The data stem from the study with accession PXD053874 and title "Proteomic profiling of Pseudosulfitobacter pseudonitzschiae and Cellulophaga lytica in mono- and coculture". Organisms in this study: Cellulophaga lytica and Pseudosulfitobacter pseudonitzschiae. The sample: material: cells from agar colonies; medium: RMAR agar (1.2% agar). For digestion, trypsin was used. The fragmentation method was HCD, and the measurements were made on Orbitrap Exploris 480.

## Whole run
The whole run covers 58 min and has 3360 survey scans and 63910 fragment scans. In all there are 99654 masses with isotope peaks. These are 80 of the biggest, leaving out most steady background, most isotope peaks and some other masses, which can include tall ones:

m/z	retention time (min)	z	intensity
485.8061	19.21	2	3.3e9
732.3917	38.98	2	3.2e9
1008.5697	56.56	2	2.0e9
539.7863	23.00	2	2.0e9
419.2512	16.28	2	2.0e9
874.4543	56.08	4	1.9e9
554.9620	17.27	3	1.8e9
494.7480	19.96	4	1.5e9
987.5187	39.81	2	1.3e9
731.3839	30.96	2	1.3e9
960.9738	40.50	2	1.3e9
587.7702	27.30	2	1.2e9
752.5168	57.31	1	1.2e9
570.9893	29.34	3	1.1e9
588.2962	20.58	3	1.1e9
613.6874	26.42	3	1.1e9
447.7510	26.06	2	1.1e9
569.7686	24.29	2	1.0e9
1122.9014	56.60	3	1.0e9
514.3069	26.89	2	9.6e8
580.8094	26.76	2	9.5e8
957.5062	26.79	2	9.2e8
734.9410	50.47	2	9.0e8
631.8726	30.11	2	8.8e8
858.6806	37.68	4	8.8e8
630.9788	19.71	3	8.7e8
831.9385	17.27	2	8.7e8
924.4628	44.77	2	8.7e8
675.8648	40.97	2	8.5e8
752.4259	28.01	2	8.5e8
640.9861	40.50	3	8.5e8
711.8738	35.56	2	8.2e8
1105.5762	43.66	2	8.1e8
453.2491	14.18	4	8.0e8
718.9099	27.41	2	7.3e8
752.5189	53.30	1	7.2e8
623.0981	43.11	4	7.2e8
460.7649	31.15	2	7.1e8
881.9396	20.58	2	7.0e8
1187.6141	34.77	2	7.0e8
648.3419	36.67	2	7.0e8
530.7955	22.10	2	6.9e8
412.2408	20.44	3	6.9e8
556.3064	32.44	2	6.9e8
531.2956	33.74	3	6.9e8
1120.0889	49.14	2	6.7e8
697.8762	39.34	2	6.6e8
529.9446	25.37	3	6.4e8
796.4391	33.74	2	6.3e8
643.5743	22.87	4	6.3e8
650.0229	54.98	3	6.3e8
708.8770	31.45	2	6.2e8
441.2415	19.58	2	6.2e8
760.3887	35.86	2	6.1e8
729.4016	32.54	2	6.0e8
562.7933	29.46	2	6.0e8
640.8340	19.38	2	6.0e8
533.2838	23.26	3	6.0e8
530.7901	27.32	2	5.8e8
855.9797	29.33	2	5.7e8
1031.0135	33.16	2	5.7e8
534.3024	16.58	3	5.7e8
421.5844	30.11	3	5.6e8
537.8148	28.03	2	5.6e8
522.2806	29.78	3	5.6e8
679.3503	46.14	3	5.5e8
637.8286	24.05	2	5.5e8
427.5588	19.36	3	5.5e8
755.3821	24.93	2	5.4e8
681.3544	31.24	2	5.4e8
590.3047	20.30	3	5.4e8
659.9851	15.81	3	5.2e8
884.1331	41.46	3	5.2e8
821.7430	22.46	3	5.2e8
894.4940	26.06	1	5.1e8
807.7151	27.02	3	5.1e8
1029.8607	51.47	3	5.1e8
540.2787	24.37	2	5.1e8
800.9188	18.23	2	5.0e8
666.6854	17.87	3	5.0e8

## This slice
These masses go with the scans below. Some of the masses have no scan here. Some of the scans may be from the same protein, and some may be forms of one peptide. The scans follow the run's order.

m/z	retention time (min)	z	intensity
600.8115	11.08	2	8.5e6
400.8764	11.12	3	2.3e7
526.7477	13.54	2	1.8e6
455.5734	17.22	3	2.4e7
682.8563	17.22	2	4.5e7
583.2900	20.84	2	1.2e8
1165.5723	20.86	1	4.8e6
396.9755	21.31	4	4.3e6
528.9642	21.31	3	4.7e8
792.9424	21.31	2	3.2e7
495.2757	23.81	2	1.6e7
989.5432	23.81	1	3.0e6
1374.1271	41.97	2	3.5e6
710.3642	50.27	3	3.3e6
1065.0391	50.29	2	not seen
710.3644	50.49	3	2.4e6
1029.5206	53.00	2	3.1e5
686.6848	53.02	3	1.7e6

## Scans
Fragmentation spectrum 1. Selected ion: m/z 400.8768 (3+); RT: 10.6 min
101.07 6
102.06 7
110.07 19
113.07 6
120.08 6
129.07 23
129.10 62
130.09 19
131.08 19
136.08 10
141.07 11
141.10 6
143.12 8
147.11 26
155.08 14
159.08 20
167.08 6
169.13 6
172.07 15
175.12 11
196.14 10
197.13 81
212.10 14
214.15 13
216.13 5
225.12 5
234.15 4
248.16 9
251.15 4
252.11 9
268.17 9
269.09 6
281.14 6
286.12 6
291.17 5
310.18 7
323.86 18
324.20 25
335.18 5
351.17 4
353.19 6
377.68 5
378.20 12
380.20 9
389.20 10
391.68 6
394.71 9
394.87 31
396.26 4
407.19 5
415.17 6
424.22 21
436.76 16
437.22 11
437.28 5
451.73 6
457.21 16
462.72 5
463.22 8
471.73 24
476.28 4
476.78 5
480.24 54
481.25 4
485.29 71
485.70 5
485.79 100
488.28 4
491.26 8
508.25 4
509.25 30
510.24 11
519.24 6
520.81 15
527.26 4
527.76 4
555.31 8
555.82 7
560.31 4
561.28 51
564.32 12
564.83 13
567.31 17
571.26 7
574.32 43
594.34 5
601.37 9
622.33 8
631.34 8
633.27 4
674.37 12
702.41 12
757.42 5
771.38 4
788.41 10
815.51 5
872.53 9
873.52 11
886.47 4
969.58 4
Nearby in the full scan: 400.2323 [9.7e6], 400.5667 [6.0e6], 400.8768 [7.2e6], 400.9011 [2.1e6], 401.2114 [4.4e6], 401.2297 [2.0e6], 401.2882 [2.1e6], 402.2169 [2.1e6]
Marked peaks:
y1 +K	147.11
y2 +Y	310.18
y3 +N	424.22
y4 +H	561.28
y4^2	281.14
y5 +I	674.37
y6 +N	788.41
y6^2	394.71
y7^2 +N	451.73
y8^2 +G	480.24
b5	527.26
b7^2 +IH	389.20
b9^2 +NY	527.76
y1-H2O	129.10
y1-NH3	130.09
y3-NH3	407.19
y6-NH3	771.38
y8-NH3^2	471.73
b2-NH3	225.12
b5-H2O	509.25
b5-NH3	510.24
b6-H2O	622.33
b7-H2O^2	380.20
b8-H2O^2	437.22
b9-NH3^2	519.24
a1	101.07
a2	214.15
p-H2O^3	394.87
int GNN	286.12
int HNY	415.17
imm H	110.07
imm Y	136.08
Putative peptide: QIGNNIHNYK, 0.99
Source protein: L-glutamate gamma-semialdehyde dehydrogenase (Celly_0635, F0RB68)
Likely interfering peptide: ASAPGLKPVSGSK (3+), giving b2 159.08, y2 234.15, y3 291.17, y4 378.20, y6 574.32, y7 702.41, y10 969.58

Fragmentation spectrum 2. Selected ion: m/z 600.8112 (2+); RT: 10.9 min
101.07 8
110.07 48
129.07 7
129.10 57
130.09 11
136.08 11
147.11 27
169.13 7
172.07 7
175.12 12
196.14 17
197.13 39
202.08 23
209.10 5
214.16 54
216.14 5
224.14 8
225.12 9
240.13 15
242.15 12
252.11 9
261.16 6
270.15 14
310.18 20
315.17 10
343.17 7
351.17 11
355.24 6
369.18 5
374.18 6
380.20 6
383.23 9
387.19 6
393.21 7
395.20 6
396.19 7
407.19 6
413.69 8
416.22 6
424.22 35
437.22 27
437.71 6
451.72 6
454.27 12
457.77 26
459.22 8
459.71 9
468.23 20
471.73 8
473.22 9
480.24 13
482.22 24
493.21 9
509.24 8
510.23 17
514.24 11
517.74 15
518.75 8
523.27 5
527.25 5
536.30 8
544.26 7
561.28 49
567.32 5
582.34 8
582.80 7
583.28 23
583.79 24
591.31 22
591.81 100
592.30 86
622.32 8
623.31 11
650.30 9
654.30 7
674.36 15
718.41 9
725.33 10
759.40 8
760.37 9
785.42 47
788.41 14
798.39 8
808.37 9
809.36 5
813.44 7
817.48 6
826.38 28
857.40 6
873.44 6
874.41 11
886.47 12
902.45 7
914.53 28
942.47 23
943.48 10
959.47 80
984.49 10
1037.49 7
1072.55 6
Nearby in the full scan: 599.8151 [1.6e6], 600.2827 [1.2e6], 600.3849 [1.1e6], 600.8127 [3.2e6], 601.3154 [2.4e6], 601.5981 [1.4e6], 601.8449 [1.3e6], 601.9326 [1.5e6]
Same neutral mass as scan 1, at another charge and at about the same time. Shared peaks include scan 1's y1, y2, y3, y4, y5, y6, y7^2 and y8^2.
Marked peaks:
y1 +K	147.11
y2 +Y	310.18
y3 +N	424.22
y4 +H	561.28
y5 +I	674.36
y6 +N	788.41
y7 +N	902.45
y7^2	451.72
y8 +G	959.47
y8^2	480.24
y9 +I	1072.55
b2 +QI	242.15
y1-H2O	129.10
y1-NH3	130.09
y3-NH3	407.19
y4-NH3	544.26
y8-NH3^2	471.73
b2-H2O	224.14
b2-NH3	225.12
b4-H2O	395.20
b4-NH3	396.19
b5-H2O	509.24
b5-NH3	510.23
b6-H2O	622.32
b6-NH3	623.31
b7-H2O	759.40
b7-NH3	760.37
b7-H2O^2	380.20
b8-H2O	873.44
b8-NH3	874.41
b8-H2O^2	437.22
b8-NH3^2	437.71
b9-NH3	1037.49
b9-H2O^2	518.75
a1	101.07
a2	214.16
p-H2O^2	591.81
p-NH3^2	592.30
int GN	172.07
int HN	252.11
imm H	110.07
imm Y	136.08
Putative peptide: QIGNNIHNYK, 0.99
Source protein: L-glutamate gamma-semialdehyde dehydrogenase (Celly_0635, F0RB68)

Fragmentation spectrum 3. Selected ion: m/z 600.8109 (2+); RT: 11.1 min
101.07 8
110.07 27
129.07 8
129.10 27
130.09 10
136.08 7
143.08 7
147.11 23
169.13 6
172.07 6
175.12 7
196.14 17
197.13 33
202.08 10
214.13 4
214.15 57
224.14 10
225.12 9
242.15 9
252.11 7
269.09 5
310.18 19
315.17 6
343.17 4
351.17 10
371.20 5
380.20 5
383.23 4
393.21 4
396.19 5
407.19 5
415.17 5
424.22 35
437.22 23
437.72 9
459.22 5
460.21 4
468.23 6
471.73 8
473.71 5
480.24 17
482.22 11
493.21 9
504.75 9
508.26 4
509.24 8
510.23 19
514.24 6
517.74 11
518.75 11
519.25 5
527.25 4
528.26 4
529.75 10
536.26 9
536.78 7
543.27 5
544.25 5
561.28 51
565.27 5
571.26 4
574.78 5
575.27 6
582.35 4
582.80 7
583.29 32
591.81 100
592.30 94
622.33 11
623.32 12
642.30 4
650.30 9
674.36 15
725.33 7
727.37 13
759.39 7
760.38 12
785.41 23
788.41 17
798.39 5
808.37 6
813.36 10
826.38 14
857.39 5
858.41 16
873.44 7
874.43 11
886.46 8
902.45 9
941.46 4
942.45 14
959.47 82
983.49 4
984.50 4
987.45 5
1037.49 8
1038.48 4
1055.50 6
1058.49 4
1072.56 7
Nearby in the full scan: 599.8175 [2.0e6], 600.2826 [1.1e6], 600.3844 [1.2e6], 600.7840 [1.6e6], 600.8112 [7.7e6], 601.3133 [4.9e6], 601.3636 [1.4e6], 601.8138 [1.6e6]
Same precursor as scan 2 and at about the same time. Shared peaks include scan 2's y3, y4, y5, y6, y7, y8, y8^2 and y9.
Marked peaks:
y1 +K	147.11
y2 +Y	310.18
y3 +N	424.22
y4 +H	561.28
y5 +I	674.36
y6 +N	788.41
y7 +N	902.45
y8 +G	959.47
y8^2	480.24
y9 +I	1072.56
y9^2	536.78
b2 +QI	242.15
y1-H2O	129.10
y1-NH3	130.09
y3-NH3	407.19
y4-H2O	543.27
y4-NH3	544.25
y8-NH3	942.45
y8-NH3^2	471.73
b2-H2O	224.14
b2-NH3	225.12
b4-NH3	396.19
b5-H2O	509.24
b5-NH3	510.23
b6-H2O	622.33
b6-NH3	623.32
b7-H2O	759.39
b7-NH3	760.38
b7-H2O^2	380.20
b8-H2O	873.44
b8-NH3	874.43
b8-H2O^2	437.22
b8-NH3^2	437.72
b9-NH3	1037.49
b9-H2O^2	518.75
b9-NH3^2	519.25
a1	101.07
a2	214.15
p-H2O^2	591.81
p-NH3^2	592.30
int GN	172.07
int HN	252.11
int HNY	415.17
int IHNY	528.26
imm H	110.07
imm Y	136.08
Putative peptide: QIGNNIHNYK, 0.99
Source protein: L-glutamate gamma-semialdehyde dehydrogenase (Celly_0635, F0RB68)

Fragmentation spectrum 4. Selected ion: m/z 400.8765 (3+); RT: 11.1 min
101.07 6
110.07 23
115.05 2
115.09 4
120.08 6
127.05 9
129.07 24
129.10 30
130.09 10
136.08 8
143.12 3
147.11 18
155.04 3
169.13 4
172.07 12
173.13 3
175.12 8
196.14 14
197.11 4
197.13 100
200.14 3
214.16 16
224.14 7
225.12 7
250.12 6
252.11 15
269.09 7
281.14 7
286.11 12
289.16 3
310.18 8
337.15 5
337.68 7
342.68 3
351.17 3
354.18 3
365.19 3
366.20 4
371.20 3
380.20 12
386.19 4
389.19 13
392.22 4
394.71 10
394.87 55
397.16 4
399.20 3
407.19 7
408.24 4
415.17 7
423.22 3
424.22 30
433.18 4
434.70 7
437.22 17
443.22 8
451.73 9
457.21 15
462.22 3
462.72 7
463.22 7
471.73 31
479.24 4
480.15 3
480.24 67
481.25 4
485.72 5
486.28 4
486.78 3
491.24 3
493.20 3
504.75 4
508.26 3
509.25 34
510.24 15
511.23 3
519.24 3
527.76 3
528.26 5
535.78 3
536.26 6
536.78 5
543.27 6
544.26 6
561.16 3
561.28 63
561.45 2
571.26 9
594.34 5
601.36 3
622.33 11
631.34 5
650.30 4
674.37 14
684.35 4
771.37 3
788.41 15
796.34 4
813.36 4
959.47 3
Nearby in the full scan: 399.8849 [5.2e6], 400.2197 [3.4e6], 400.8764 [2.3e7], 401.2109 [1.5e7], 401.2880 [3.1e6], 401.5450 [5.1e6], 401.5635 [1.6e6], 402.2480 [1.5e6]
Same neutral mass as scan 2, in a different charge state and at about the same time. The peaks in common include that scan's y2, y3, y4, y5, y6, y7^2, y8 and y8^2.
Marked peaks:
y1 +K	147.11
y2 +Y	310.18
y3 +N	424.22
y4 +H	561.28
y4^2	281.14
y5 +I	674.37
y5^2	337.68
y6 +N	788.41
y6^2	394.71
y7^2 +N	451.73
y8 +G	959.47
y8^2	480.24
y9^2 +I	536.78
b9^2	527.76
y1-H2O	129.10
y1-NH3	130.09
y3-NH3	407.19
y4-H2O	543.27
y4-NH3	544.26
y6-NH3	771.37
y6-NH3^2	386.19
y7-NH3^2	443.22
y8-NH3^2	471.73
b2-H2O	224.14
b2-NH3	225.12
b5-H2O	509.25
b6-H2O	622.33
b7-H2O^2	380.20
b8-H2O^2	437.22
a1	101.07
a2	214.16
p-H2O^3	394.87
int GN	172.07
int HN	252.11
int GNN	286.11
int NIH	365.19
int IGNN	399.20
int HNY	415.17
int NNIH	479.24
int IHNY	528.26
imm H	110.07
imm Y	136.08
Putative peptide: QIGNNIHNYK, 0.99
Source protein: L-glutamate gamma-semialdehyde dehydrogenase (Celly_0635, F0RB68)

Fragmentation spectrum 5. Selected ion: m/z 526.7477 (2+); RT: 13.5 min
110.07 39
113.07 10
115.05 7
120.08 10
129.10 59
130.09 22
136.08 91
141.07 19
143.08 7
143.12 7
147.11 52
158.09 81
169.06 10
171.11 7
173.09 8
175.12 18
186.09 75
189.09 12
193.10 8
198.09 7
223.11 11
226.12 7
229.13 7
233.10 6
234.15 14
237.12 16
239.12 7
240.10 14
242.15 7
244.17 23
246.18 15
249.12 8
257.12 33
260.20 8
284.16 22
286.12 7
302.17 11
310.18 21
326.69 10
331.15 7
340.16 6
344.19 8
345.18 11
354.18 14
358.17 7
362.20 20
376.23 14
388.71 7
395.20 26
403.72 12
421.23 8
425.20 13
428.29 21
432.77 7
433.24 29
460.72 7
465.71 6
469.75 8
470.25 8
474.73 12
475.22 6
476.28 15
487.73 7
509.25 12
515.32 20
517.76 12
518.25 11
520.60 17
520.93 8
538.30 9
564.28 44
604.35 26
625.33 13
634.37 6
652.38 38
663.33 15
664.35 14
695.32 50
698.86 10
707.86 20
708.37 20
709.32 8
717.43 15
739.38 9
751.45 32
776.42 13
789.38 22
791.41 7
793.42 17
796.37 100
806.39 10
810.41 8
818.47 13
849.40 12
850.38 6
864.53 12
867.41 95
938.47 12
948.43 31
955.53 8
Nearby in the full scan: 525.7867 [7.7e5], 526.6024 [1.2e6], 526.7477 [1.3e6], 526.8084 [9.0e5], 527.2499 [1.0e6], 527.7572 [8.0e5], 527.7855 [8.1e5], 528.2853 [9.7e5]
Marked peaks:
y1 +K	147.11
y2 +S	234.15
y3 +Q	362.20
y4 +A	433.24
y5 +M	564.28
y6 +M	695.32
y7 +T	796.37
y8 +A	867.41
b2 +NA	186.09
b3 +A	257.12
b4 +T	358.17
y1-H2O	129.10
y1-NH3	130.09
y3-H2O	344.19
y3-NH3	345.18
y8-H2O	849.40
y8-NH3	850.38
y8-H2O^2	425.20
y9-H2O^2	460.72
b2-NH3	169.06
b3-H2O	239.12
b3-NH3	240.10
b4-H2O	340.16
a2	158.09
a3	229.13
int MAQ	331.15
Putative peptide: NAATMMAQSK, 0.99
Source protein: L-glutamate gamma-semialdehyde dehydrogenase (Celly_0635, F0RB68)

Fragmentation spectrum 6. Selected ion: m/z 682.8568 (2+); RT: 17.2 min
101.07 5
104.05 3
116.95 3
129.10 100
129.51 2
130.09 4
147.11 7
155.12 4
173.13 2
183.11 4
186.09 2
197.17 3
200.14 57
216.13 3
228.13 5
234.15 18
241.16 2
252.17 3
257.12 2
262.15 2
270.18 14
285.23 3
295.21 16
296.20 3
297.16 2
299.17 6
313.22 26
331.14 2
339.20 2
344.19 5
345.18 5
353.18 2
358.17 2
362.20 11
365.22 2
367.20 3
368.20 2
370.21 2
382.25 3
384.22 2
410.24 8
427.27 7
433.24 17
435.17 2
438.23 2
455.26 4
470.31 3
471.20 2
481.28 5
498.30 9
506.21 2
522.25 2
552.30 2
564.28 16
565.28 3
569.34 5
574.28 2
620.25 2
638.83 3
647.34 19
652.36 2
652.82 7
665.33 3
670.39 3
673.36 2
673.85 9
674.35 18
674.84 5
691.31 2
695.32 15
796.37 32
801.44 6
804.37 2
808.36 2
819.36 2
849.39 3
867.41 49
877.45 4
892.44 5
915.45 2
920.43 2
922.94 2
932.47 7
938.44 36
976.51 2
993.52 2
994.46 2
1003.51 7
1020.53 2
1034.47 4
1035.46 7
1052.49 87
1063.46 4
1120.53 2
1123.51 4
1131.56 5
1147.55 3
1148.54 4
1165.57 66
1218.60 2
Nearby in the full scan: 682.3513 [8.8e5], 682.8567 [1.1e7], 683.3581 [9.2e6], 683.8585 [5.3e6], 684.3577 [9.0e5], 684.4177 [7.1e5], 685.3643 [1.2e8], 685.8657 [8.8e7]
Against scan 5, the neutral mass is about 312.22 Da heavier. The peaks in common include scan 5's y1, y2, y3, y4, y5, y6, y7 and y8. Moved by the same mass: scan 5's b2 to 498.30 (b5 here), b3 to 569.34 (b6 here), b4 to 670.39 (b7 here).
Marked peaks:
y1 +K	147.11
y2 +S	234.15
y3 +Q	362.20
y4 +A	433.24
y5 +M	564.28
y6 +M	695.32
y7 +T	796.37
y8 +A	867.41
y9 +A	938.44
y10 +N	1052.49
y11 +I	1165.57
y12^2 +K	647.34
b2 +AK	200.14
b3 +I	313.22
b4 +N	427.27
b5 +A	498.30
b6 +A	569.34
b7 +T	670.39
b8 +M	801.44
b9 +M	932.47
b10 +A	1003.51
b11 +Q	1131.56
b12 +S	1218.60
y1-H2O	129.10
y1-NH3	130.09
y2-H2O	216.13
y3-H2O	344.19
y3-NH3	345.18
y8-H2O	849.39
y9-H2O	920.43
y10-H2O	1034.47
y10-NH3	1035.46
y11-H2O	1147.55
y11-NH3	1148.54
y11-H2O^2	574.28
y12-NH3^2	638.83
b2-NH3	183.11
b3-H2O	295.21
b3-NH3	296.20
b4-NH3	410.24
b5-NH3	481.28
b9-NH3	915.45
a3	285.23
p-H2O^2	673.85
int NA	186.09
int IN	228.13
int NAA	257.12
int INA	299.17
int MAQ	331.14
int NAAT	358.17
int INAA	370.21
int ATMM	435.17
imm Q	101.07
imm M	104.05
Putative peptide: AKINAATMMAQSK, 0.99
Source protein: L-glutamate gamma-semialdehyde dehydrogenase (Celly_0635, F0RB68)

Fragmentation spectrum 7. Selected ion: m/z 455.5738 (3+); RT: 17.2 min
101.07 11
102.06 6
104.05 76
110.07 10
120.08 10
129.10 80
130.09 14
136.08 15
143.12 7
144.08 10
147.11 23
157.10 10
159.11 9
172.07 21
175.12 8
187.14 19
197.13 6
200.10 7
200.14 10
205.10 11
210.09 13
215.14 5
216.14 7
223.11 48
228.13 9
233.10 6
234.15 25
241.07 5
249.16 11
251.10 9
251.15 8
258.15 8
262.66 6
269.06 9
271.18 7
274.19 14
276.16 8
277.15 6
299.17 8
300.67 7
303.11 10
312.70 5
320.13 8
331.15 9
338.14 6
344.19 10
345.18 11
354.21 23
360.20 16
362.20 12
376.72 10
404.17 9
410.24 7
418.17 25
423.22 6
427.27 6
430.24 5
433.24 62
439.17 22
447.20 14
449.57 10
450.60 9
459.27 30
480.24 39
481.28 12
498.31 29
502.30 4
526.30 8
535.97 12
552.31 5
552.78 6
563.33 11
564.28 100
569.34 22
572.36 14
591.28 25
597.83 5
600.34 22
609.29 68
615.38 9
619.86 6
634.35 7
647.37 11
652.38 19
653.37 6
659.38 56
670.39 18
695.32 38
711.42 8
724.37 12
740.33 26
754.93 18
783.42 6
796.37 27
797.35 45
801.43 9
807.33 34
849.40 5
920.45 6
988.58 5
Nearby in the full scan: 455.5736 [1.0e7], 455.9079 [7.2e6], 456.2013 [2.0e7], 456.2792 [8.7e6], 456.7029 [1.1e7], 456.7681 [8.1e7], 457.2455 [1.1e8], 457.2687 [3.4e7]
The same neutral mass as scan 6, in a different charge state and at about the same time. Recurring here: scan 6's b8, y1, y2, y3, y4, y5, y6 and y7.
Marked peaks:
y1 +K	147.11
y2 +S	234.15
y3 +Q	362.20
y4 +A	433.24
y5 +M	564.28
y6 +M	695.32
y7 +T	796.37
b2 +AK	200.14
b4 +IN	427.27
b5 +A	498.31
b6 +A	569.34
b7 +T	670.39
b8 +M	801.43
y1-H2O	129.10
y1-NH3	130.09
y2-H2O	216.14
y3-H2O	344.19
y3-NH3	345.18
y8-H2O	849.40
b4-NH3	410.24
b5-NH3	481.28
b6-NH3	552.31
b7-H2O	652.38
b8-H2O	783.42
p-H2O^3	449.57
int INA	299.17
int MAQ	331.15
imm Q	101.07
imm M	104.05
Putative peptide: AKINAATMMAQSK, 0.99
Source protein: L-glutamate gamma-semialdehyde dehydrogenase (Celly_0635, F0RB68)
Likely interfering peptide: NGMEGFEK (2+), giving b2 172.07, y2 276.16, b3 303.11, y3 423.22, y4 480.24, y5 609.29, y6 740.33, y7 797.35

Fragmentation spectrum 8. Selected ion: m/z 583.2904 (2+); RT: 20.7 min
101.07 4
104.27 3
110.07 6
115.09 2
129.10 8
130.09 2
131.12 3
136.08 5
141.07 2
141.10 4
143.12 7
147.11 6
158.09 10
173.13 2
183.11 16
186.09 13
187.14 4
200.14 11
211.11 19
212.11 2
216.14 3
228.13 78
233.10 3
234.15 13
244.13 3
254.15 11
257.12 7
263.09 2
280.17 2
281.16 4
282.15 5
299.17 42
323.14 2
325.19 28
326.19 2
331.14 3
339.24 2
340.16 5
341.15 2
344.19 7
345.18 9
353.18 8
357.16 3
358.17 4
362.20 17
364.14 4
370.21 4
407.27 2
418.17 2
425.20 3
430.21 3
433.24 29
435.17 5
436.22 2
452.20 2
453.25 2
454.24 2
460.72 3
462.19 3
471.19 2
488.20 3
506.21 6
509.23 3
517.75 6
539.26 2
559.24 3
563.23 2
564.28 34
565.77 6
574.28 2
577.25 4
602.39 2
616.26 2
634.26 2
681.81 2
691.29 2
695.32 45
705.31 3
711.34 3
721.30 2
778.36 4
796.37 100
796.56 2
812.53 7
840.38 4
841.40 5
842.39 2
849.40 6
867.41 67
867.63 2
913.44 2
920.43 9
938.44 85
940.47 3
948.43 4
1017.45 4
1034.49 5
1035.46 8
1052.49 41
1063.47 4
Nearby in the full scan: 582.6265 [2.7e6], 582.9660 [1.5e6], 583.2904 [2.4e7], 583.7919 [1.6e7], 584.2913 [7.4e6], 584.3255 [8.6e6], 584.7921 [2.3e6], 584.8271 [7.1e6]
Relative to scan 5, the neutral mass is about 113.09 Da heavier. Shared peaks include scan 5's y1, y2, y3, y4, y5, y6, y7 and y8. Shifted by that mass: that scan's b2 to 299.17 (b3 here), b3 to 370.21 (b4 here).
Marked peaks:
y1 +K	147.11
y2 +S	234.15
y3 +Q	362.20
y4 +A	433.24
y5 +M	564.28
y6 +M	695.32
y7 +T	796.37
y8 +A	867.41
y9 +A	938.44
y10 +N	1052.49
b2 +IN	228.13
b3 +A	299.17
b4 +A	370.21
y1-H2O	129.10
y1-NH3	130.09
y2-H2O	216.14
y3-H2O	344.19
y3-NH3	345.18
y7-H2O	778.36
y8-H2O	849.40
y8-H2O^2	425.20
y9-H2O	920.43
y9-H2O^2	460.72
y10-H2O	1034.49
y10-NH3	1035.46
y10-H2O^2	517.75
b2-NH3	211.11
b3-H2O	281.16
b3-NH3	282.15
b4-NH3	353.18
b5-H2O	453.25
b5-NH3	454.24
a2	200.14
p-H2O^2	574.28
int NA-CO	158.09
int NA	186.09
int TM	233.10
int AAT	244.13
int NAA	257.12
int MM	263.09
int MAQ	331.14
int NAAT	358.17
int TMM	364.14
int ATMM	435.17
int MMAQ	462.19
imm Q	101.07
Putative peptide: INAATMMAQSK, 0.99
Source protein: L-glutamate gamma-semialdehyde dehydrogenase (Celly_0635, F0RB68)

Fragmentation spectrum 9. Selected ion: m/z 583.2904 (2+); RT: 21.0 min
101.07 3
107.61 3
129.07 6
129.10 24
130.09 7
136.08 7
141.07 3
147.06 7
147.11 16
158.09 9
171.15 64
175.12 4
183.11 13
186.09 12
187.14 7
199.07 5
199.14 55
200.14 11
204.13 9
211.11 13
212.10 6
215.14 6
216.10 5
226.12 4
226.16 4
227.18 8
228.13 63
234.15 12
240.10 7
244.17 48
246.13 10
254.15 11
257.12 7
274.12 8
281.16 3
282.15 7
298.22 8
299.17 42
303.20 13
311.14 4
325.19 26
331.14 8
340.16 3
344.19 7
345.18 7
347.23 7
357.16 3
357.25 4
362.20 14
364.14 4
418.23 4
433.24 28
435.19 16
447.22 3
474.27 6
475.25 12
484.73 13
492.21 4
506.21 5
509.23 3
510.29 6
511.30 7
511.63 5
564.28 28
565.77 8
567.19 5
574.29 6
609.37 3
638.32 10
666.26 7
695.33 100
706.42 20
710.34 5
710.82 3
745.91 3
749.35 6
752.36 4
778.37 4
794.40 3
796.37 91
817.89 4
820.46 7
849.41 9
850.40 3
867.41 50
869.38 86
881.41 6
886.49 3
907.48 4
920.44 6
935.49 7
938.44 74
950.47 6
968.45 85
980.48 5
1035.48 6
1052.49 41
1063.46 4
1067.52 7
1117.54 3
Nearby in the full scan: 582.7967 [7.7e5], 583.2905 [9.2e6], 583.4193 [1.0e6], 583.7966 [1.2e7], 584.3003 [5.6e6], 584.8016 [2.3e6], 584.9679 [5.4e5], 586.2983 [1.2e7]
Same precursor as scan 8 and at about the same time. Shared peaks include scan 8's y2, y3, y4, y5, y7, y8, y9 and y10.
Marked peaks:
y1 +K	147.11
y2 +S	234.15
y3 +Q	362.20
y4 +A	433.24
y5 +M	564.28
y7 +TM	796.37
y8 +A	867.41
y9 +A	938.44
y10 +N	1052.49
b2 +IN	228.13
b3 +A	299.17
y1-H2O	129.10
y1-NH3	130.09
y3-H2O	344.19
y3-NH3	345.18
y9-H2O	920.44
b2-NH3	211.11
b3-H2O	281.16
b3-NH3	282.15
a2	200.14
p-H2O^2	574.29
int NA-CO	158.09
int NA	186.09
int QS	216.10
int NAA	257.12
int MAQ	331.14
int TMM	364.14
imm Q	101.07
Putative peptide: INAATMMAQSK, 0.99
Source protein: L-glutamate gamma-semialdehyde dehydrogenase (Celly_0635, F0RB68)

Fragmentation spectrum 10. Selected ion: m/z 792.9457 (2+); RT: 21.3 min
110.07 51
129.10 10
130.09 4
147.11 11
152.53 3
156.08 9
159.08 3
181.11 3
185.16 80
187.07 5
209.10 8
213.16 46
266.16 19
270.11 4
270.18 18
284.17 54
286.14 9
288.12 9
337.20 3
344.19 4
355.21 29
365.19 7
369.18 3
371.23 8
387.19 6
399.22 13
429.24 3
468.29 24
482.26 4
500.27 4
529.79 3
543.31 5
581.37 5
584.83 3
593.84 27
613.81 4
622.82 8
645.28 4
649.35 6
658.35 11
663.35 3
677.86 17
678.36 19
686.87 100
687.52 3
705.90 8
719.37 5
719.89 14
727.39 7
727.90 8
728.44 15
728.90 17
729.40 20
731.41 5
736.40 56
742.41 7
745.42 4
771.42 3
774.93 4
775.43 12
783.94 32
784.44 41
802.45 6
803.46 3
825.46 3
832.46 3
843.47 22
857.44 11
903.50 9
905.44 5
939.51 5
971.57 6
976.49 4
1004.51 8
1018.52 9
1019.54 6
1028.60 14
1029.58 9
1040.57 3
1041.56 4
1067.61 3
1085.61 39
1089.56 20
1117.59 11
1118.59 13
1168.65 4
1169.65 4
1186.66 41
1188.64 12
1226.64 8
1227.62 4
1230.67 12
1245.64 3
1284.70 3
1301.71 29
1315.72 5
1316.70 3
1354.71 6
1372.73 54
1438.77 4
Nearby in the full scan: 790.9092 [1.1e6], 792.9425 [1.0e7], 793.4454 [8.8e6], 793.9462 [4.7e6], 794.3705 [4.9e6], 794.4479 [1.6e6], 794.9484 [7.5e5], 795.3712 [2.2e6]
Marked peaks:
y1 +K	147.11
y2 +H	284.17
y3 +A	355.21
y4 +L	468.29
y5 +I	581.37
y6 +F	728.44
y7 +D	843.47
y8 +K	971.57
y9 +G	1028.60
y10 +G	1085.61
y10^2	543.31
y11 +T	1186.66
y11^2	593.84
y12^2 +E	658.35
y13 +G	1372.73
y13^2	686.87
y14^2 +V	736.40
b2 +IV	213.16
b3 +G	270.18
b4 +E	399.22
b5 +T	500.27
b8 +GGK	742.41
b9 +D	857.44
b10 +F	1004.51
b11 +I	1117.59
b12 +L	1230.67
b13 +A	1301.71
b14 +H	1438.77
b14^2	719.89
y1-H2O	129.10
y1-NH3	130.09
y2-H2O	266.16
y3-H2O	337.20
y7-H2O	825.46
y10-H2O	1067.61
y11-H2O	1168.65
y11-H2O^2	584.83
y12-H2O^2	649.35
y13-H2O	1354.71
y13-H2O^2	677.86
y14-H2O^2	727.39
b5-H2O	482.26
a2	185.16
a4	371.23
p-H2O^2	783.94
int TG	159.08
int AH-CO	181.11
int GE	187.07
int AH	209.10
int GET-H2O	270.11
int VGE	286.14
int GET	288.12
int TGGK	344.19
int VGET	387.19
imm H	110.07
y13-H2O^2 13C	678.36
y14-H2O^2 13C	727.90
p-H2O^2 13C	784.44
b11 13C	1118.59
y11-H2O 13C	1169.65
Putative peptide: IVGETGGKDFILAHK, 0.99
Source protein: L-glutamate gamma-semialdehyde dehydrogenase (Celly_0635, F0RB68)

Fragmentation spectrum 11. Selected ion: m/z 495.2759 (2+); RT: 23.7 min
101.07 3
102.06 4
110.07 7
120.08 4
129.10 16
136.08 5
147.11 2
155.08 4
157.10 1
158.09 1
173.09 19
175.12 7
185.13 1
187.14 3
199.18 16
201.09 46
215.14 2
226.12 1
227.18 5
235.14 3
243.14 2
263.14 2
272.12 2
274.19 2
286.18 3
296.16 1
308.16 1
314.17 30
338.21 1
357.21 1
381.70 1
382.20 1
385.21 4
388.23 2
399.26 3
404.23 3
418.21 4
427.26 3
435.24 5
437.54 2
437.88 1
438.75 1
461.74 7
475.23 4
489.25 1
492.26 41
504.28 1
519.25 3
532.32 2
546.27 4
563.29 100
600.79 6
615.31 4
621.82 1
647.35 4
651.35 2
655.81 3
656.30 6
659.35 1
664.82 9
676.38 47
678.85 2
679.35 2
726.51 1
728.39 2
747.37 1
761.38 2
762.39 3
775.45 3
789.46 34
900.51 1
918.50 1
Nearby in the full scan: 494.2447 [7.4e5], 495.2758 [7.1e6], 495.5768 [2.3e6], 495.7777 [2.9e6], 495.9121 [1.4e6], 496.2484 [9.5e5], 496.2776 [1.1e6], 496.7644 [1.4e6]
Marked peaks:
y1 +R	175.12
y3 +PY	435.24
y4 +G	492.26
y5 +A	563.29
y6 +I	676.38
y7 +L	789.46
y8 +E	918.50
b2 +AE	201.09
b3 +L	314.17
b4 +I	427.26
y1-NH3	158.09
y3-NH3	418.21
y4-NH3	475.23
y5-NH3	546.27
y6-NH3	659.35
b3-H2O	296.16
a2	173.09
a3	286.18
a4	399.26
int GP	155.08
int IA	185.13
int LI-CO	199.18
int EL-CO	215.14
int AGP	226.12
int LI	227.18
int EL	243.14
imm E	102.06
imm Y	136.08
Putative peptide: AELIAGPYR, 0.99
Source protein: L-glutamate gamma-semialdehyde dehydrogenase (Celly_0635, F0RB68)

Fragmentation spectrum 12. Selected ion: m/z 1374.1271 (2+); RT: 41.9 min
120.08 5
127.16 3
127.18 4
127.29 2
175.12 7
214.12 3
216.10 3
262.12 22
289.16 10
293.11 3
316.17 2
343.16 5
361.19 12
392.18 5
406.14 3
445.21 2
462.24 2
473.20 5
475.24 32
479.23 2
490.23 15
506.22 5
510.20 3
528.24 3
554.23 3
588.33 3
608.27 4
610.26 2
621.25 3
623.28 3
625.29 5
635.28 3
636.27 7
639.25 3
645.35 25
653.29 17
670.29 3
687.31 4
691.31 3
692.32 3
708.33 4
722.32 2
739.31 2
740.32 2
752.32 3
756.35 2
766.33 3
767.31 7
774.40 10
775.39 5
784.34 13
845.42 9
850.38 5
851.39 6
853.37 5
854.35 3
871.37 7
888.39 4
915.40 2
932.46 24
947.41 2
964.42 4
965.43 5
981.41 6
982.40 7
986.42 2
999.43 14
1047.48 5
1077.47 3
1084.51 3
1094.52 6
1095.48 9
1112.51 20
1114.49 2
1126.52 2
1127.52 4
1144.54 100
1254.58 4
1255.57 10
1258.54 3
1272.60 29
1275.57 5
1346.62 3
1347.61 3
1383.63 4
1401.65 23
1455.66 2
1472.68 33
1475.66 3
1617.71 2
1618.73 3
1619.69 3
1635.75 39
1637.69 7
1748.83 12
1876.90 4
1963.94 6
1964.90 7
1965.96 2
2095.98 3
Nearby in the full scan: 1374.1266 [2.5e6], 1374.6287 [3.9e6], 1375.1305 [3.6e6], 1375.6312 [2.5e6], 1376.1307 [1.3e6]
Marked peaks:
y1 +R	175.12
y2 +N	289.16
y3 +W	475.24
y4 +I	588.33
y5 +G	645.35
y6 +E	774.40
y7 +A	845.42
y8 +S	932.46
y9 +D	1047.48
y10 +P	1144.54
y11 +Q	1272.60
y12 +E	1401.65
y13 +A	1472.68
y14 +Y	1635.75
y15 +I	1748.83
y16 +Q	1876.90
b2 +FN	262.12
b3 +V	361.19
b4 +E	490.23
b5 +Y	653.29
b6 +M	784.34
b7 +S	871.37
b8 +Q	999.43
b9 +I	1112.51
b10 +Y	1275.57
b11 +A	1346.62
b12 +E	1475.66
y10-H2O	1126.52
y10-NH3	1127.52
y11-H2O	1254.58
y11-NH3	1255.57
y12-H2O	1383.63
y12-H2O^2	692.32
y13-NH3	1455.66
y14-NH3	1618.73
b4-NH3	473.20
b5-H2O	635.28
b5-NH3	636.27
b6-H2O	766.33
b6-NH3	767.31
b7-NH3	854.35
b8-H2O	981.41
b8-NH3	982.40
b9-NH3	1095.48
b10-NH3	1258.54
a4	462.24
a9	1084.51
int NV	214.12
int SQ	216.10
int EY	293.11
int NVE	343.16
int VEY	392.18
int NVEY	506.22
int YMSQ	510.20
imm F	120.08
b11 13C	1347.61
Putative peptide: FNVEYMSQIYAEQPDSAEGIWNR, 0.98
Source protein: L-glutamate gamma-semialdehyde dehydrogenase (Celly_0635, F0RB68)

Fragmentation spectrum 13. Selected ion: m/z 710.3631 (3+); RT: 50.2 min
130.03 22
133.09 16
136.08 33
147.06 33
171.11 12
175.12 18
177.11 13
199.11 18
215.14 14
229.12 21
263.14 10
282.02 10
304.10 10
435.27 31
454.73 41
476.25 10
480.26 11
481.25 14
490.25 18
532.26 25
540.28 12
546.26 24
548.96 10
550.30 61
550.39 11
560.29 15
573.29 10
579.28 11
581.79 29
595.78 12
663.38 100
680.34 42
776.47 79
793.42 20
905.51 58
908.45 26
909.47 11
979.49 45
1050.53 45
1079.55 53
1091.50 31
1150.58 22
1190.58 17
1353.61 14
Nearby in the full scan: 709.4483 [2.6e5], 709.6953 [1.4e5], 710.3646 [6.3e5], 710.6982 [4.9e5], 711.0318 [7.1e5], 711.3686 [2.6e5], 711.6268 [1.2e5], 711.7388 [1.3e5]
Marked peaks:
y1 +R	175.12
y3 +FL	435.27
y4 +D	550.30
y5 +I	663.38
y6 +L	776.47
y7 +E	905.51
y8 +C[+71.0371]	1079.55
y8^2	540.28
y9 +A	1150.58
b2 +TI	215.14
b4 +HQ	480.26
b6 +AE	680.34
b7 +I	793.42
b8 +D	908.45
b8^2	454.73
b9 +A	979.49
b9^2	490.25
b10 +A	1050.53
b12 +C[+71.0371]E	1353.61
b9-H2O^2	481.25
int ID	229.12
int C[+71.0371]E	304.10
Putative peptide: TIHQAEIDAAC[+71.0371]ELIDFLR, 0.90
Source protein: L-glutamate gamma-semialdehyde dehydrogenase (Celly_0635, F0RB68)

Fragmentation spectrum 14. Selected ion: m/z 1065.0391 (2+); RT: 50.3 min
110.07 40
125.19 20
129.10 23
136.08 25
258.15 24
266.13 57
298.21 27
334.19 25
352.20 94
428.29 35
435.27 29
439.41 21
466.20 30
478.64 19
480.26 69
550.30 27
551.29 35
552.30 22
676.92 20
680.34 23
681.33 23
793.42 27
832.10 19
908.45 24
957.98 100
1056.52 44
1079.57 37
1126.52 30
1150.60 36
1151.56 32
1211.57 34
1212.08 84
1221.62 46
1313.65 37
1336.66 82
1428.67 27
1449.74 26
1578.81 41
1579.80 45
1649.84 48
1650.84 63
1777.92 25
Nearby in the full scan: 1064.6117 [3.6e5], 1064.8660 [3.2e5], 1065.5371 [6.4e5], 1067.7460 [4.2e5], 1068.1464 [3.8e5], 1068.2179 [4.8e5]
Same neutral mass as scan 13, at another charge and at about the same time. Recurring here: that scan's b4, b6, b7, b8, y3, y4, y8 and y9.
Marked peaks:
y3 +FLR	435.27
y4 +D	550.30
y8	1079.57
y9 +A	1150.60
y10 +A	1221.62
y11 +D	1336.66
y12 +I	1449.74
y13 +E	1578.81
y14 +A	1649.84
y16^2 +HQ	957.98
b3 +TIH	352.20
b4 +Q	480.26
b5 +A	551.29
b6 +E	680.34
b7 +I	793.42
b8 +D	908.45
b14	1579.80
b3-H2O	334.19
p-NH3^2	1056.52
int HQ	266.13
int HQAE	466.20
imm H	110.07
y14 13C	1650.84
Putative peptide: TIHQAEIDAAC[+71.0371]ELIDFLR, 0.90
Source protein: L-glutamate gamma-semialdehyde dehydrogenase (Celly_0635, F0RB68)

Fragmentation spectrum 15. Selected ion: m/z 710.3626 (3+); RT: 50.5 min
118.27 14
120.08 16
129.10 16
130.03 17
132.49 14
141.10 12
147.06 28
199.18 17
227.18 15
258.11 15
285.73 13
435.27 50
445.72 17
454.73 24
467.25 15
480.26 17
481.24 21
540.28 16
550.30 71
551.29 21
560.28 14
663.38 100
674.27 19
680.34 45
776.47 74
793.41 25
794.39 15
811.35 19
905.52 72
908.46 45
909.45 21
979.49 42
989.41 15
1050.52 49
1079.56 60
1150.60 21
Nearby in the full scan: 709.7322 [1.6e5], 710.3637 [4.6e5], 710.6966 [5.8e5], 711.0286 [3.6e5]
Same precursor as scan 13 and at about the same time. Shared peaks include that scan's y3, y4, y5, y6, y7, y8, y8^2 and y9.
Marked peaks:
y3 +FLR	435.27
y4 +D	550.30
y5 +I	663.38
y6 +L	776.47
y7 +E	905.52
y8 +C[+71.0371]	1079.56
y8^2	540.28
y9 +A	1150.60
b4	480.26
b5 +A	551.29
b6 +E	680.34
b8 +ID	908.46
b8^2	454.73
b9 +A	979.49
b10 +A	1050.52
b8-H2O^2	445.72
b9-H2O^2	481.24
int LI-CO	199.18
int LI	227.18
int DAA	258.11
imm F	120.08
Putative peptide: TIHQAEIDAAC[+71.0371]ELIDFLR, 0.90
Source protein: L-glutamate gamma-semialdehyde dehydrogenase (Celly_0635, F0RB68)

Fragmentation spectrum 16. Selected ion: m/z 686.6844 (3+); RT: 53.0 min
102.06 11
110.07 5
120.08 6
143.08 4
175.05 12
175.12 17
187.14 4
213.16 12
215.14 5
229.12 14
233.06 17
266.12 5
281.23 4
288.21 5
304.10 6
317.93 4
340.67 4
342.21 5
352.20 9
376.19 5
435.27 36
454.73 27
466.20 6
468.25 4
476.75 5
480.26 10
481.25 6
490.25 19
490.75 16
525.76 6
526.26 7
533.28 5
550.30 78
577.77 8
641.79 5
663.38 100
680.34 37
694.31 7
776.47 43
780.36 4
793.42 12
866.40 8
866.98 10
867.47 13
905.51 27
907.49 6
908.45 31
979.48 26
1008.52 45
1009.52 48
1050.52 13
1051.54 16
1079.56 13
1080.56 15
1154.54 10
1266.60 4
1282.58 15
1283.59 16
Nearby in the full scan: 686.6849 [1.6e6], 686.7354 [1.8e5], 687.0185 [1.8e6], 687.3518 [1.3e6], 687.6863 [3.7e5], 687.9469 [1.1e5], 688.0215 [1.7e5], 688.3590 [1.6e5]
Relative to scan 14, the neutral mass is about 71.03 Da lighter. The peaks in common include scan 14's b3, b4, b6, b7, b8, y3 and y4. Shifted by that mass: that scan's y8 to 1008.52, y9 to 1079.56.
Marked peaks:
y1 +R	175.12
y2 +L	288.21
y3 +F	435.27
y4 +D	550.30
y5 +I	663.38
y6 +L	776.47
y7 +E	905.51
y8 +C	1008.52
y9 +A	1079.56
b2 +TI	215.14
b3 +H	352.20
b4 +Q	480.26
b6 +AE	680.34
b6^2	340.67
b7 +I	793.42
b8 +D	908.45
b8^2	454.73
b9 +A	979.48
b9^2	490.25
b10 +A	1050.52
b10^2	525.76
b12 +CE	1282.58
b12^2	641.79
b5-H2O	533.28
a2	187.14
int AA	143.08
int AC	175.05
int ID	229.12
int CE	233.06
int HQ	266.12
int ACE	304.10
int LID	342.21
int IDF	376.19
int HQAE	466.20
imm E	102.06
imm H	110.07
imm F	120.08
b10^2 13C	526.26
y8 13C	1009.52
y9 13C	1080.56
b12 13C	1283.59
Putative peptide: TIHQAEIDAACELIDFLR, 0.90
Source protein: L-glutamate gamma-semialdehyde dehydrogenase (Celly_0635, F0RB68)

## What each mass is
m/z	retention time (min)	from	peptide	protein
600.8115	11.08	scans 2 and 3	QIGNNIHNYK	L-glutamate gamma-semialdehyde dehydrogenase (F0RB68)
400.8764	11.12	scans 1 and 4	QIGNNIHNYK	L-glutamate gamma-semialdehyde dehydrogenase (F0RB68)
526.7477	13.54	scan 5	NAATMMAQSK	L-glutamate gamma-semialdehyde dehydrogenase (F0RB68)
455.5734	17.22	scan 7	AKINAATMMAQSK	L-glutamate gamma-semialdehyde dehydrogenase (F0RB68)
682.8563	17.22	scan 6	AKINAATMMAQSK	L-glutamate gamma-semialdehyde dehydrogenase (F0RB68)
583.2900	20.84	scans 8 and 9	INAATMMAQSK	L-glutamate gamma-semialdehyde dehydrogenase (F0RB68)
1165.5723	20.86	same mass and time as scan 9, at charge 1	INAATMMAQSK	L-glutamate gamma-semialdehyde dehydrogenase (F0RB68)
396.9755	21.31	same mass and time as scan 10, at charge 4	IVGETGGKDFILAHK	L-glutamate gamma-semialdehyde dehydrogenase (F0RB68)
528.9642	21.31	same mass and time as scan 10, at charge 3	IVGETGGKDFILAHK	L-glutamate gamma-semialdehyde dehydrogenase (F0RB68)
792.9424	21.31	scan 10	IVGETGGKDFILAHK	L-glutamate gamma-semialdehyde dehydrogenase (F0RB68)
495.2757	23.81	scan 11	AELIAGPYR	L-glutamate gamma-semialdehyde dehydrogenase (F0RB68)
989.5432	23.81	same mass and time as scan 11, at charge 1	AELIAGPYR	L-glutamate gamma-semialdehyde dehydrogenase (F0RB68)
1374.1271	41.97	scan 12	FNVEYMSQIYAEQPDSAEGIWNR	L-glutamate gamma-semialdehyde dehydrogenase (F0RB68)
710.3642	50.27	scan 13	TIHQAEIDAAC[+71.0371]ELIDFLR	L-glutamate gamma-semialdehyde dehydrogenase (F0RB68)
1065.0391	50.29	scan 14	TIHQAEIDAAC[+71.0371]ELIDFLR	L-glutamate gamma-semialdehyde dehydrogenase (F0RB68)
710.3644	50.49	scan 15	TIHQAEIDAAC[+71.0371]ELIDFLR	L-glutamate gamma-semialdehyde dehydrogenase (F0RB68)
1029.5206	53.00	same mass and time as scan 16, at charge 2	TIHQAEIDAACELIDFLR	L-glutamate gamma-semialdehyde dehydrogenase (F0RB68)
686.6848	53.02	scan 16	TIHQAEIDAACELIDFLR	L-glutamate gamma-semialdehyde dehydrogenase (F0RB68)

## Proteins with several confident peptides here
- Scans 1, 2, 3, 4, 5, 6, 7, 8, 9, 10, 11, 12, 13, 14, 15 and 16: 8 peptides of L-glutamate gamma-semialdehyde dehydrogenase (Celly_0635, F0RB68). These scans cover residues 111-173, 276-285 and 290-304 of its 542 residues.